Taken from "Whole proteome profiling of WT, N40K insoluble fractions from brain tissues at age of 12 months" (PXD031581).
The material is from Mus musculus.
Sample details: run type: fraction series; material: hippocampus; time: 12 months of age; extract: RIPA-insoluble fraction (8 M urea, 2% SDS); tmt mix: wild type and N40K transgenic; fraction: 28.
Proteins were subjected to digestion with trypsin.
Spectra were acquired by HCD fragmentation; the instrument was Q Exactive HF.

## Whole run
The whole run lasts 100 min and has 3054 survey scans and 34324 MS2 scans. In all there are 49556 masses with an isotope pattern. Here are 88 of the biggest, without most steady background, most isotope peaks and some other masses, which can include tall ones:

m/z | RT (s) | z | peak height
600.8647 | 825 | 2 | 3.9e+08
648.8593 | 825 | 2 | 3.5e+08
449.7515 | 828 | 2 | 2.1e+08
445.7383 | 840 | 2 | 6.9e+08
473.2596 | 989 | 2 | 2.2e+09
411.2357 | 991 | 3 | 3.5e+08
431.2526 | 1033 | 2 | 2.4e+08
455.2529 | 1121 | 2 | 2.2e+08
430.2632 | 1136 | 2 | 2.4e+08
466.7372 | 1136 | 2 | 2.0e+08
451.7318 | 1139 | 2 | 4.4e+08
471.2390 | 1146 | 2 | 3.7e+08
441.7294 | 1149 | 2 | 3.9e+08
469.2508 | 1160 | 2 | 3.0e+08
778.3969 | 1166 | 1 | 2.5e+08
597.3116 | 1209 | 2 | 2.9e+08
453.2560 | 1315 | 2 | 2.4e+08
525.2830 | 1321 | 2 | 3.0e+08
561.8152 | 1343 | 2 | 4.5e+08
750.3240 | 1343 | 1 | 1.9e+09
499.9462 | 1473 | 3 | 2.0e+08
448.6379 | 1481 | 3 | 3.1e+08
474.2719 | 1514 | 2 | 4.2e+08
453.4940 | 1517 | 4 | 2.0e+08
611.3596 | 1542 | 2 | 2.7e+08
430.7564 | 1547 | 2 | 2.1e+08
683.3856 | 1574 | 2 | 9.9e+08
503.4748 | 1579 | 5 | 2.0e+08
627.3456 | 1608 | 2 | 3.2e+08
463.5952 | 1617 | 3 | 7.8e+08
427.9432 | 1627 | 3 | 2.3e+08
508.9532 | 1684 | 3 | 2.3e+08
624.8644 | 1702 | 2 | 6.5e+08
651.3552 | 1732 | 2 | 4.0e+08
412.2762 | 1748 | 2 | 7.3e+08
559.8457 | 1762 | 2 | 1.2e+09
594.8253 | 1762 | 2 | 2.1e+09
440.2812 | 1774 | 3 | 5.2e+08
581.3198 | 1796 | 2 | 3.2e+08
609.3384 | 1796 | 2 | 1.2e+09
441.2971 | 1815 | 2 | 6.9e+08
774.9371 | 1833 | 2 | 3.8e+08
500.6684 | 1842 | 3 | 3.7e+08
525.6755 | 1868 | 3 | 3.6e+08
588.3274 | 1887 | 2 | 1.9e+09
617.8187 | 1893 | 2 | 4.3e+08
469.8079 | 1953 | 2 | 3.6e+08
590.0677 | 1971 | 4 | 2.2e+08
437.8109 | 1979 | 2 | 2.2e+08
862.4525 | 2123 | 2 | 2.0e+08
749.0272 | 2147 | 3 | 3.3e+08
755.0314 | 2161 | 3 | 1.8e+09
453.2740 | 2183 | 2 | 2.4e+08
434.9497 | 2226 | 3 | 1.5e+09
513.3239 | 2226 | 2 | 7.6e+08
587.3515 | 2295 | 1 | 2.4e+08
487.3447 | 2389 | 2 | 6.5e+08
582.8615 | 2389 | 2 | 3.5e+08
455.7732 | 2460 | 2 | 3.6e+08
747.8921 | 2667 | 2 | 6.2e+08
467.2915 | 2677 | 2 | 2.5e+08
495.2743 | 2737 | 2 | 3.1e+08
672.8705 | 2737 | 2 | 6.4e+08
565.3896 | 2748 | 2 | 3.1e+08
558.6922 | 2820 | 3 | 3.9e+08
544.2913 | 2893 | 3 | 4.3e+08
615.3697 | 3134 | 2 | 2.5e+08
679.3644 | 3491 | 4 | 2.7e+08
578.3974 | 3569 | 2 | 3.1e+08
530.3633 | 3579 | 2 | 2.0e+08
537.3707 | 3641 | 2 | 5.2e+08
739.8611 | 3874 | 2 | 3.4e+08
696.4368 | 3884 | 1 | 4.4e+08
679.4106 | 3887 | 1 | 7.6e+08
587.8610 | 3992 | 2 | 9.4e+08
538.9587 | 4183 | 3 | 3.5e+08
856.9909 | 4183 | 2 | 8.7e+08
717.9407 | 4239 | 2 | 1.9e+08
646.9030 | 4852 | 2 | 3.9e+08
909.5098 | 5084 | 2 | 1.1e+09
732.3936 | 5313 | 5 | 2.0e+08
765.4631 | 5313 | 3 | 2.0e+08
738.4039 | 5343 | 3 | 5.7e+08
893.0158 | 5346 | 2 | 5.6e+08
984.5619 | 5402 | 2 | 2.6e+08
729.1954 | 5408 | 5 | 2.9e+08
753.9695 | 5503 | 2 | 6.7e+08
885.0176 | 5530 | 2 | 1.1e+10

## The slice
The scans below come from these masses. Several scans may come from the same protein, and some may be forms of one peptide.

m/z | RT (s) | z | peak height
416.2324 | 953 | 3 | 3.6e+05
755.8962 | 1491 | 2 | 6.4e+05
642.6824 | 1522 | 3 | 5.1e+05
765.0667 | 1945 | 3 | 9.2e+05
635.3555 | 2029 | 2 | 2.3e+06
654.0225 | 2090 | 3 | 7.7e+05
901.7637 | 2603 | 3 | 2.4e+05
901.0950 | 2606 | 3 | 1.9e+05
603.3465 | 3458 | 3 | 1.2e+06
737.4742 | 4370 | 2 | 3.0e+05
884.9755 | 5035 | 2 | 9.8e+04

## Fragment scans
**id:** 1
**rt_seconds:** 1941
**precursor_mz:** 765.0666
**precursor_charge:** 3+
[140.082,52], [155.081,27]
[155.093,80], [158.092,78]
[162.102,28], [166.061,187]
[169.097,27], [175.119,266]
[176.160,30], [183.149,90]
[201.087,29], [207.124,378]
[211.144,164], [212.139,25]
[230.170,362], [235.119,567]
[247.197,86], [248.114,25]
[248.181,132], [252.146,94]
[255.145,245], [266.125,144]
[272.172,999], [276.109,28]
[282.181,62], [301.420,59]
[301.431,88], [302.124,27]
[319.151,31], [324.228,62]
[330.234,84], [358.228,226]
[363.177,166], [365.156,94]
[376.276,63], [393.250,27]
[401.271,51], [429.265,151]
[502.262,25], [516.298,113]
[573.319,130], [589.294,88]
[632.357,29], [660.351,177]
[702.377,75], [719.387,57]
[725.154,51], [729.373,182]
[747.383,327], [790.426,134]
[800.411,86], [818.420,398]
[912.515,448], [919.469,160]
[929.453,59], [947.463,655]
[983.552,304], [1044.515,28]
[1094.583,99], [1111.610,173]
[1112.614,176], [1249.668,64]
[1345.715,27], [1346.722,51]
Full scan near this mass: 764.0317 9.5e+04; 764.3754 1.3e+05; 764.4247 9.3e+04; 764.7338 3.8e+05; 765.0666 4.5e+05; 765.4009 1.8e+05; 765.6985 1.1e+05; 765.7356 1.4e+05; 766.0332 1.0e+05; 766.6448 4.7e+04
Peaks accounted for:
* 272.17 = y2
* 947.46 = b8
* 235.12 = int. PH
* 912.52 = y8
* 818.42 = b7
* 207.12 = int. PH-CO
* 230.17 = tag ion
* 747.38 = b6
* 983.55 = y9
* 175.12 = y1
* 255.15 = y2-NH3
* 358.23 = b1
* 729.37 = b6-H2O
* 660.35 = b5
* 1112.61 = y10 M+1
* 1111.61 = y10
* 363.18 = int. PHQ
* 211.14 = int. PL
* 919.47 = a8
* 429.27 = b2
* 266.13 = int. HQ
* 790.43 = a7
* 573.32 = b4
* 516.30 = b3
* 1094.58 = y10-NH3
* 183.15 = int. PL-CO
* 589.29 = y5
* 800.41 = b7-H2O
* 330.23 = a1
* 158.09 = y1-NH3
* 702.38 = y6
* 324.23 = int. PLL
* 282.18 = int. APL
* 929.45 = b8-H2O
* 719.39 = a6
* 1346.72 = y12 M+1
* 401.27 = a2
* 632.36 = a5
* 201.09 = int. AE
* 1044.52 = b9
* 169.10 = int. AP
* 1345.72 = y12
* 502.26 = y4
Ranked matches: {"(+229.16)-QASGSSAEPHQAPLLSTEPR as its M+1 isotope": 0.99}
Protein: LIM domain only 7 (Lmo7, A0AAQ4VMW3)

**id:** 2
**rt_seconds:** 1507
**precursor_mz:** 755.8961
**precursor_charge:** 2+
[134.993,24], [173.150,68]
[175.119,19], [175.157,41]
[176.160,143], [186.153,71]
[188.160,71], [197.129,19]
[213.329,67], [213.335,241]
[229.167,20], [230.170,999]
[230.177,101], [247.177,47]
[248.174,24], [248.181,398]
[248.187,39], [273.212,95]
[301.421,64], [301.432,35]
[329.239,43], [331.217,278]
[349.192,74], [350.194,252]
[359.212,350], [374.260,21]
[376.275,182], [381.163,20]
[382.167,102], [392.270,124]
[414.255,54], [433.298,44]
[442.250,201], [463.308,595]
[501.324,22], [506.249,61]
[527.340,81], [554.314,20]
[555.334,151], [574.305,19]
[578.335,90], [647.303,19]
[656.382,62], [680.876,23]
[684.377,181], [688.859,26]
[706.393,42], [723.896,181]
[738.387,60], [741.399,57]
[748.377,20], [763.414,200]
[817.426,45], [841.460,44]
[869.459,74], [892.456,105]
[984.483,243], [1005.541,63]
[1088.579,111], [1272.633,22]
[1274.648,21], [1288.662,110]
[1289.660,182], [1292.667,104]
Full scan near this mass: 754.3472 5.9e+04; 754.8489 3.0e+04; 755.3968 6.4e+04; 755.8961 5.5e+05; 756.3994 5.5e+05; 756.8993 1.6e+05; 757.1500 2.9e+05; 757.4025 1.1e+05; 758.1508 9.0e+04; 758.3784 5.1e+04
Peaks accounted for:
* 230.17 = tag ion
* 463.31 = y2
* 359.21 = b1
* 331.22 = a1
* 984.48 = b7-CH4SO
* 442.25 = b2-CH4SO
* 763.41 = y5
* 376.28 = y1
* 684.38 = b4-CH4SO
* 723.90 = parent-CH4SO++
* 555.33 = b3-CH4SO
* 1088.58 = y8-CH4SO
* 892.46 = y6
* 578.34 = y3
* 869.46 = b6-CH4SO
* 1005.54 = y7
* 506.25 = b2
* 741.40 = b5-CH4SO
* 706.39 = y4
* 748.38 = b4
Ranked matches: {"(+229.16)-EM(+15.99)LEGQDSK(+229.16)": 0.99}
Protein: WD repeat-containing protein 37 (Wdr37, Q8CBE3)

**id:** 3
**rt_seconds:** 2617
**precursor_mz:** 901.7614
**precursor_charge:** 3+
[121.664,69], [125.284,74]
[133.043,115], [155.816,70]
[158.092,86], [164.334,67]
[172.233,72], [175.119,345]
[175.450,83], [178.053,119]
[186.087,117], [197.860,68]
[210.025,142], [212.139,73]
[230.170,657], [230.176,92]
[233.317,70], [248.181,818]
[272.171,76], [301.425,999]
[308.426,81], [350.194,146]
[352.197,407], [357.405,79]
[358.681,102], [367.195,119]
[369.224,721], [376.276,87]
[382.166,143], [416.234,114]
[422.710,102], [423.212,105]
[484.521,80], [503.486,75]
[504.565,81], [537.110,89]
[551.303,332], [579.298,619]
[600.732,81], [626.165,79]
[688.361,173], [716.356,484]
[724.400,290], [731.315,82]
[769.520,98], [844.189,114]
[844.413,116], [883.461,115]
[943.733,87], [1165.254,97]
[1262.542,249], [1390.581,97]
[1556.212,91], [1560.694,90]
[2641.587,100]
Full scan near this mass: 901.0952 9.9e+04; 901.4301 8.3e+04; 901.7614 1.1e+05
Peaks accounted for:
* 369.22 = y3
* 230.17 = tag ion
* 579.30 = b3
* 716.36 = b4
* 352.20 = y3-NH3
* 175.12 = y1
* 551.30 = a3
* 688.36 = a4
* 844.41 = b5
* 883.46 = y8
* 133.04 = imm(C(cam))
* 416.23 = b2
* 423.21 = b5++ M+1
* 422.71 = b5++
* 358.68 = b4++
* 158.09 = y1-NH3
* 272.17 = y2
Ranked matches: {"(+229.16)-EGYHQLNAGIEGC(+57.02)C(+57.02)SGIQEPPR as its M+2 isotope": 0.75, "(+229.16)-EGYHQLN(+0.98)AGIEGC(+57.02)C(+57.02)SGIQEPPR as its M+1 isotope": 0.10}
Protein: Protein Shroom2 (Shroom2, A2ALU4)

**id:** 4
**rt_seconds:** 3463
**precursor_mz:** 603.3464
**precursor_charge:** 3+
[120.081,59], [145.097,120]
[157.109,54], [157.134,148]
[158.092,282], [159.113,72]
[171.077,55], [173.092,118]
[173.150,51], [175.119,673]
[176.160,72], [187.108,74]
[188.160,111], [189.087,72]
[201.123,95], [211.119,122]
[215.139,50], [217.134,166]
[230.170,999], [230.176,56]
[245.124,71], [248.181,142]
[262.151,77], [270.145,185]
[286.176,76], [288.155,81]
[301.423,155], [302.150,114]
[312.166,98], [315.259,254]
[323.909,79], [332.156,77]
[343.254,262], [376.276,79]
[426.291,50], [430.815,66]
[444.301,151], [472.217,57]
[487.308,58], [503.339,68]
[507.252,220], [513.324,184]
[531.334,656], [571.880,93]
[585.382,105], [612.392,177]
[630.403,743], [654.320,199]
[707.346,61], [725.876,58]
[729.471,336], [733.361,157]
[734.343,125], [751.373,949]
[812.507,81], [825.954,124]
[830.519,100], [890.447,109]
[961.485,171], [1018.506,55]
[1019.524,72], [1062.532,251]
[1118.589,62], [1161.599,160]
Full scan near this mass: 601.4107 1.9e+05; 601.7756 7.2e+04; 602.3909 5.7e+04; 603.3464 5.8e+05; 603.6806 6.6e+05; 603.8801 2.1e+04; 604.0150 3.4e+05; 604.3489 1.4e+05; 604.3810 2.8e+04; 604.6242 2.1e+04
Peaks accounted for:
* 230.17 = tag ion
* 751.37 = y7
* 630.40 = b4
* 175.12 = y1
* 531.33 = b3
* 729.47 = b5
* 158.09 = y1-NH3
* 343.25 = b1
* 315.26 = a1
* 1062.53 = y10-NH3
* 507.25 = y5
* 654.32 = y6
* 270.15 = int. TSV-H2O
* 513.32 = b3-H2O
* 612.39 = b4-H2O
* 961.49 = y9-NH3
* 1161.60 = y11-NH3
* 733.36 = y7-H2O
* 444.30 = b2
* 734.34 = y7-NH3
* 145.10 = int. TA-CO
* 173.09 = int. TA
* 302.15 = int. PFG
* 890.45 = y8-NH3
* 830.52 = b6
* 201.12 = int. VT
* 812.51 = b6-H2O
* 288.16 = int. TSV
* 262.15 = y2
* 332.16 = y3-NH3
* 286.18 = int. SVV
* 187.11 = int. SV
* 189.09 = int. TS
* 159.11 = int. SV-CO
* 245.12 = y2-NH3
* 503.34 = a3
* 120.08 = imm(F)
* 171.08 = int. TS-H2O
* 157.11 = y1-H2O
* 426.29 = b2-H2O
Ranked matches: {"(+229.16)-LTSVVTARPFGTSSR": 0.99}
Protein: LIM domain only 7 (Lmo7, A0AAQ4VMW3)

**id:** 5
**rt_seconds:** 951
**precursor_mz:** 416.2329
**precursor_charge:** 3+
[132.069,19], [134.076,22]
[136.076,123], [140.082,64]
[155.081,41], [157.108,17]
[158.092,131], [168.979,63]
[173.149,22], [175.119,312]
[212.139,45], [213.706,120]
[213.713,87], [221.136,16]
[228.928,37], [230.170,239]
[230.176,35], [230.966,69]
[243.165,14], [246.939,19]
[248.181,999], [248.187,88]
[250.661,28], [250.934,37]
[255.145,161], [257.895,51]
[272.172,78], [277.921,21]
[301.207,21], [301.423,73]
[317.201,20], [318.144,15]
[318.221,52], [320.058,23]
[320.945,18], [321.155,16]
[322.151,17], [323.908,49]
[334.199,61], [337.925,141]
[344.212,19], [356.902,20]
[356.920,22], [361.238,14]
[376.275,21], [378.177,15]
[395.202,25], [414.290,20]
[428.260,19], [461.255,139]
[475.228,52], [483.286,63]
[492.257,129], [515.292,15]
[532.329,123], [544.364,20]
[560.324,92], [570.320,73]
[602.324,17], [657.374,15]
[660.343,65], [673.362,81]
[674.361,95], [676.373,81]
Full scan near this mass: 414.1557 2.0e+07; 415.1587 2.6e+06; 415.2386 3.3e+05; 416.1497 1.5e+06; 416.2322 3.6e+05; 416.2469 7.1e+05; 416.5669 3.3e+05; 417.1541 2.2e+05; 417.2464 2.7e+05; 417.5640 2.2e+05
Peaks accounted for:
* 175.12 = y1
* 230.17 = tag ion
* 158.09 = y1-NH3
* 492.26 = y4
* 136.08 = imm(Y)
* 570.32 = b3-NH3
* 660.34 = y6
* 483.29 = b2-NH3
* 475.23 = y4-NH3
* 250.66 = b2++
* 395.20 = y3
* 344.21 = b1
* 157.11 = y1-H2O
* 321.16 = y2-NH3
* 378.18 = y3-NH3
* 318.14 = int. PGY
Ranked matches: {"(+229.16)-NRSPAPGYR": 0.90}
Protein: LIM domain only 7 (Lmo7, A0AAQ4VMW3)

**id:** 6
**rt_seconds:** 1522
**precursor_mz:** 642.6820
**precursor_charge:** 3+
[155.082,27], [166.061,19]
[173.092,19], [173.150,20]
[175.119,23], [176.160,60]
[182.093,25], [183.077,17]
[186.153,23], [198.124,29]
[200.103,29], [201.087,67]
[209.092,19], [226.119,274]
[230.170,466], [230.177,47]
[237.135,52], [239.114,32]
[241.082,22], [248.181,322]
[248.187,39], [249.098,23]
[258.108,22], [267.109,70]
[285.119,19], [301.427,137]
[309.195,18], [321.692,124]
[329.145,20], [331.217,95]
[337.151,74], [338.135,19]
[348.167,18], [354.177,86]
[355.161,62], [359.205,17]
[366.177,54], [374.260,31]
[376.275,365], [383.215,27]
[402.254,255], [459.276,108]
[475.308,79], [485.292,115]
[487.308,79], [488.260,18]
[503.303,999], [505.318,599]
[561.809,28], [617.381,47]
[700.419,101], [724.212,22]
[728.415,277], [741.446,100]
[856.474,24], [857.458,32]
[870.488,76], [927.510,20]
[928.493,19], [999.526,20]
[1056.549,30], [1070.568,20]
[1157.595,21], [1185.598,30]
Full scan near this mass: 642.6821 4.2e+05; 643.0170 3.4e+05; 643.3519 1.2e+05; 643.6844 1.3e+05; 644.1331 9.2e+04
Peaks accounted for:
* 503.30 = b3
* 505.32 = y2
* 230.17 = tag ion
* 376.28 = y1
* 728.42 = b5
* 226.12 = int. PQ
* 402.25 = b2
* 321.69 = y3++
* 485.29 = b3-H2O
* 700.42 = a5
* 741.45 = y4
* 331.22 = b1
* 354.18 = int. PQQ
* 487.31 = y2-H2O
* 475.31 = a3
* 870.49 = y5
* 267.11 = int. HE
* 201.09 = int. AQ(+0.98)
* 366.18 = int. EVH
* 237.14 = int. VH
* 239.11 = int. HE-CO
* 374.26 = a2
* 1056.55 = b8
* 1185.60 = b9
* 200.10 = int. QA
* 198.12 = int. PQ-CO
* 155.08 = int. AT-H2O
* 856.47 = b6
* 249.10 = int. HE-H2O
* 1157.60 = a9
* 329.15 = int. QAQ(+0.98)
* 999.53 = y6
* 927.51 = b7
* 1070.57 = y7
* 173.09 = int. AT
* 348.17 = int. EVH-H2O
Ranked matches: {"(+229.16)-TATPQQAQ(+0.98)EVHEK(+229.16)": 0.98}
Protein: Triosephosphate isomerase (Tpi1, P17751)

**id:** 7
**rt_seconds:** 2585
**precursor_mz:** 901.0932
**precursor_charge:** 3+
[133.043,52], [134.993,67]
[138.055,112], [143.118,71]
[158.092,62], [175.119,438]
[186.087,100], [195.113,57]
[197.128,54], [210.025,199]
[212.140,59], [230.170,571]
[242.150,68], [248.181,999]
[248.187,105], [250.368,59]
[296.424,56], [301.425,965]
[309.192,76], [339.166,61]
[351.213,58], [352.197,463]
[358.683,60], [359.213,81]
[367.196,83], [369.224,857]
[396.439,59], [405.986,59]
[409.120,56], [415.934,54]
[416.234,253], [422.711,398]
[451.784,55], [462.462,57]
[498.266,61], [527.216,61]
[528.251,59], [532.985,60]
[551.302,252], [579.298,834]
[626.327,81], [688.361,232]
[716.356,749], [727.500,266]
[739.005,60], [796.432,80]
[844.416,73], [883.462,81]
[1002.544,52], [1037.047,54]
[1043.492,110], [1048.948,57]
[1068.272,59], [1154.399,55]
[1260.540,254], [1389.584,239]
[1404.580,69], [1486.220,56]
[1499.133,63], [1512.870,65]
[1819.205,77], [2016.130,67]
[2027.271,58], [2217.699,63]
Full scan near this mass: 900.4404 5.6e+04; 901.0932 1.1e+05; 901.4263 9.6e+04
Peaks accounted for:
* 369.22 = y3
* 579.30 = b3
* 716.36 = b4
* 230.17 = tag ion
* 352.20 = y3-NH3
* 175.12 = y1
* 422.71 = b5++
* 1260.54 = y11
* 416.23 = b2
* 551.30 = a3
* 1389.58 = y12
* 688.36 = a4
* 1043.49 = y9
* 186.09 = int. NA
* 359.21 = b1
* 626.33 = y5
* 883.46 = y8
* 796.43 = y7
* 844.42 = b5
* 242.15 = int. QL
* 158.09 = y1-NH3
* 498.27 = y4
* 358.68 = b4++
* 351.21 = y3-H2O
* 195.11 = int. PP
* 133.04 = imm(C(cam))
Ranked matches: {"(+229.16)-EGYHQLNAGIEGC(+57.02)C(+57.02)SGIQEPPR": 0.99}
Protein: Protein Shroom2 (Shroom2, A2ALU4)

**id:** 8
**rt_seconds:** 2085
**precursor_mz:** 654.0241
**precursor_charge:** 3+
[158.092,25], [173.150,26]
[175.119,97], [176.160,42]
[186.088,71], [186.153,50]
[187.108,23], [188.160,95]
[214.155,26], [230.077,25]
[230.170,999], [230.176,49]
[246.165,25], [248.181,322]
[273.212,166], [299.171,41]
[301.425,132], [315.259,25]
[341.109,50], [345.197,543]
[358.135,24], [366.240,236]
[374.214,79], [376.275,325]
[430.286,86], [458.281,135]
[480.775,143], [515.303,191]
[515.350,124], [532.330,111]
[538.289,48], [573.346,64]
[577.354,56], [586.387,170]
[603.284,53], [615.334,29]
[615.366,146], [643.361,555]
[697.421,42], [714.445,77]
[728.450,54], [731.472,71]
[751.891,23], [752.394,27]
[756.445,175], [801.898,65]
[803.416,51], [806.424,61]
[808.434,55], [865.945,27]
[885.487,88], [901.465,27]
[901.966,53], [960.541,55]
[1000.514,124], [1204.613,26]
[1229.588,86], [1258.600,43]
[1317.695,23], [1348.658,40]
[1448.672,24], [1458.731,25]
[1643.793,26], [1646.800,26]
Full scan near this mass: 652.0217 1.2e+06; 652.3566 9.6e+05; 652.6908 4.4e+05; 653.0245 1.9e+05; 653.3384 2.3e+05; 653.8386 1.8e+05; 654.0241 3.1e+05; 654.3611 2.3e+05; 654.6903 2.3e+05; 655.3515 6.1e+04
Peaks accounted for:
* 230.17 = tag ion
* 643.36 = b4
* 345.20 = b1
* 376.28 = y1
* 366.24 = y4++
* 515.30 = b3
* 756.45 = b5
* 586.39 = y3-NH3
* 615.37 = a4
* 480.78 = y6++
* 458.28 = b2
* 1000.51 = b7
* 515.35 = y2-NH3
* 885.49 = b6
* 430.29 = a2
* 1229.59 = b9
* 714.45 = y4-NH3
* 731.47 = y4
* 186.09 = int. GQ
* 808.43 = y12++
* 960.54 = y6
* 728.45 = a5
* 538.29 = y7++
* 299.17 = int. LGQ
* 752.39 = y11++ M+1
* 1204.61 = y8
* 158.09 = int. GQ-CO
* 230.08 = int. DN
* 358.14 = int. NDQ
* 751.89 = y11++
* 1317.70 = y9
Ranked matches: {"(+229.16)-DLGQIEDNDQARK(+229.16)": 0.99}
Protein: a variant or close relative of Disco-interacting protein 2 homolog A (Dip2a, Q8BWT5)

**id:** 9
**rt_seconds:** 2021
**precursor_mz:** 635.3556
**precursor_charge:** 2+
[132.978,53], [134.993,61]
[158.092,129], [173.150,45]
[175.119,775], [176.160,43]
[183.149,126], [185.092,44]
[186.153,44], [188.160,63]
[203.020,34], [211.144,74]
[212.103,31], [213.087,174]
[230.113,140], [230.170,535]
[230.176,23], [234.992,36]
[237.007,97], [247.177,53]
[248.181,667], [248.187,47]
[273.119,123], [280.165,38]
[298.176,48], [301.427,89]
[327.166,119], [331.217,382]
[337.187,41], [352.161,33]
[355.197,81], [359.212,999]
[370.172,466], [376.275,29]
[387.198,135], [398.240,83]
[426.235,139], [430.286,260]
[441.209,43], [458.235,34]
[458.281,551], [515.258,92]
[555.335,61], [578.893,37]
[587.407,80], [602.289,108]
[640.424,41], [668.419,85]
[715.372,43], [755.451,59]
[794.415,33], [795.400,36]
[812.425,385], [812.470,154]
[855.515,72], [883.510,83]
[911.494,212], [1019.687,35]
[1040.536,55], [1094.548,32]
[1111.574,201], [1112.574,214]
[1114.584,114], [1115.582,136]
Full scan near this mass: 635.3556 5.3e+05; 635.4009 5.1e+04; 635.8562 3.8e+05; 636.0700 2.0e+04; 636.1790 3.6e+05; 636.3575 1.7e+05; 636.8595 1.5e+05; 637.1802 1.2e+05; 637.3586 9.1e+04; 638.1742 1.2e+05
Peaks accounted for:
* 359.21 = b1
* 175.12 = y1
* 458.28 = b2
* 230.17 = tag ion
* 370.17 = y3-NH3
* 812.43 = y8
* 331.22 = a1
* 430.29 = a2
* 911.49 = y9
* 213.09 = int. PD
* 812.47 = b6
* 426.24 = int. PLSGA
* 387.20 = y3
* 158.09 = y1-NH3
* 183.15 = int. PL-CO
* 273.12 = y2-NH3
* 602.29 = y6
* 515.26 = y5
* 668.42 = b4
* 883.51 = b7
* 355.20 = int. PLSG
* 211.14 = int. PL
* 855.52 = a7
* 555.34 = b3
* 755.45 = b5
* 298.18 = int. PLS
* 185.09 = int. PD-CO
* 441.21 = y4-NH3
* 715.37 = y7
* 640.42 = a4
* 280.17 = int. PLS-H2O
* 795.40 = y8-NH3
* 458.24 = y4
* 794.42 = y8-H2O
Ranked matches: {"(+229.16)-EVPLSGAPDR": 0.99}
Protein: LIM domain only 7 (Lmo7, A0AAQ4VMW3)

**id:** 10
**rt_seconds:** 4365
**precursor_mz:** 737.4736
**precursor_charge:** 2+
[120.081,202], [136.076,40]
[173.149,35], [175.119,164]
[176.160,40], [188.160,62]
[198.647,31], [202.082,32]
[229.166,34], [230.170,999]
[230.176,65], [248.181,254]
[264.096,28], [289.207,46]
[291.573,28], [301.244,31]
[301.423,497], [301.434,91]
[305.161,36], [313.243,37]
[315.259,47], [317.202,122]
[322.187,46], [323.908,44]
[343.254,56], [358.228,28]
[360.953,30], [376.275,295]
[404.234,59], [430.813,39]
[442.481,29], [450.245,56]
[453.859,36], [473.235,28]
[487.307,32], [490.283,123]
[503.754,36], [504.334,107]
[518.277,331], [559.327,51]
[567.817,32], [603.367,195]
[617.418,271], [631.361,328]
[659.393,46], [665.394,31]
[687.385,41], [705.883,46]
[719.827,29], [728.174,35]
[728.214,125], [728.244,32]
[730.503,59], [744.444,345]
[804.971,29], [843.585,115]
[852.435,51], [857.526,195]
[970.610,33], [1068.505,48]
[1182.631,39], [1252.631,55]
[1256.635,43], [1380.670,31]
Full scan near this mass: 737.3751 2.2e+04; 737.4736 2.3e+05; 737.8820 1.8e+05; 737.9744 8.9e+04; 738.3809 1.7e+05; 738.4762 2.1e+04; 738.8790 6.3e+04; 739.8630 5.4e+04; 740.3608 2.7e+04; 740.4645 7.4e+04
Peaks accounted for:
* 230.17 = tag ion
* 744.44 = b5
* 518.28 = b3
* 631.36 = b4
* 376.28 = y1
* 617.42 = y3
* 603.37 = a4
* 857.53 = b6
* 490.28 = a3
* 317.20 = b1
* 843.59 = y5
* 504.33 = y2
* 730.50 = y4
* 404.23 = b2
* 289.21 = a1
* 970.61 = b7
* 487.31 = y2-NH3
Ranked matches: {"(+229.16)-SSNILILQK(+229.16)": 0.99}
Protein: Mitogen-activated protein kinase kinase kinase 9 (Map3k9, Q3U1V8)

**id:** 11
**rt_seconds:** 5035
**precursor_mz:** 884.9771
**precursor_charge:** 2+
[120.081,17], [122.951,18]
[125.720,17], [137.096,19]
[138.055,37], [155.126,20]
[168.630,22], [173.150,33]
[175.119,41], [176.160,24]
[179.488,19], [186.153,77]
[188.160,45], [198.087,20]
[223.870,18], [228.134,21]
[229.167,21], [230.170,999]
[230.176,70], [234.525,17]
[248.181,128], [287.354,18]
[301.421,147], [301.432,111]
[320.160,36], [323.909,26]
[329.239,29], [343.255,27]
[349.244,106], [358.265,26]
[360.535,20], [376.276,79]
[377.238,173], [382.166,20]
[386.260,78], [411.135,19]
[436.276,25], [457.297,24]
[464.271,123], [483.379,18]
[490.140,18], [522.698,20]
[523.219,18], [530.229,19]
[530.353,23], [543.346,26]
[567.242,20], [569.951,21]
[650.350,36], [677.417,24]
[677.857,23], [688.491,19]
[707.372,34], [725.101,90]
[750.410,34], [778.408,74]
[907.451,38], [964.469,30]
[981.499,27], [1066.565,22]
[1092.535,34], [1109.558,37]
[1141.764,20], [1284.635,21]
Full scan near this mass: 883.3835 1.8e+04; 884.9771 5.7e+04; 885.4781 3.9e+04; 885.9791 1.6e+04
Peaks accounted for:
* 230.17 = tag ion
* 377.24 = b1
* 464.27 = b2
* 349.24 = a1
* 778.41 = b5
* 907.45 = b6
* 320.16 = y3
* 650.35 = b3
* 750.41 = a5
* 1092.54 = b8
* 707.37 = b4
* 964.47 = b7
* 543.35 = int. GQK(+229.16)
* 436.28 = a2
* 677.42 = y4
* 120.08 = imm(F)
Ranked matches: {"(+229.16)-FSWGAEGQK(+229.16)PGF": 0.99}
Protein: Isoform 4 of Myelin basic protein (Mbp, P04370-4) (or a close relative)

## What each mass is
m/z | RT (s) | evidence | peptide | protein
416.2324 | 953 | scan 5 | (+229.16)-NRSPAPGYR | Lmo7
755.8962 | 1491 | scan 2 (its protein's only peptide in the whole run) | (+229.16)-EM(+15.99)LEGQDSK(+229.16) | Wdr37 (rests on one peptide)
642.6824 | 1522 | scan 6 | (+229.16)-TATPQQAQ(+0.98)EVHEK(+229.16) | Tpi1
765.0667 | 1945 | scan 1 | (+229.16)-QASGSSAEPHQAPLLSTEPR as its M+1 isotope | Lmo7
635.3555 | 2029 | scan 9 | (+229.16)-EVPLSGAPDR | Lmo7
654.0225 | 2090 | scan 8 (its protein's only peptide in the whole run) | (+229.16)-DLGQIEDNDQARK(+229.16) | a variant or close relative of Dip2a (rests on one peptide)
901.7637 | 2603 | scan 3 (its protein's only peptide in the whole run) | (+229.16)-EGYHQLNAGIEGC(+57.02)C(+57.02)SGIQEPPR as its M+2 isotope (uncertain) | Shroom2 (rests on one peptide)
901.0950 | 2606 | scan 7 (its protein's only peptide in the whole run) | (+229.16)-EGYHQLNAGIEGC(+57.02)C(+57.02)SGIQEPPR | Shroom2 (rests on one peptide)
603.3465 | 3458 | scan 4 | (+229.16)-LTSVVTARPFGTSSR | Lmo7
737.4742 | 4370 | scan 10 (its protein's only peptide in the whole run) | (+229.16)-SSNILILQK(+229.16) | Map3k9 (rests on one peptide)
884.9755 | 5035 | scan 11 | (+229.16)-FSWGAEGQK(+229.16)PGF | Mbp (or a close relative)

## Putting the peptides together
- Scans 1, 4, 5 and 9: 4 peptides of LIM domain only 7 (Lmo7, A0AAQ4VMW3). These scans cover residues 437-445, 528-537, 829-848 and 903-917 of its 1713 residues.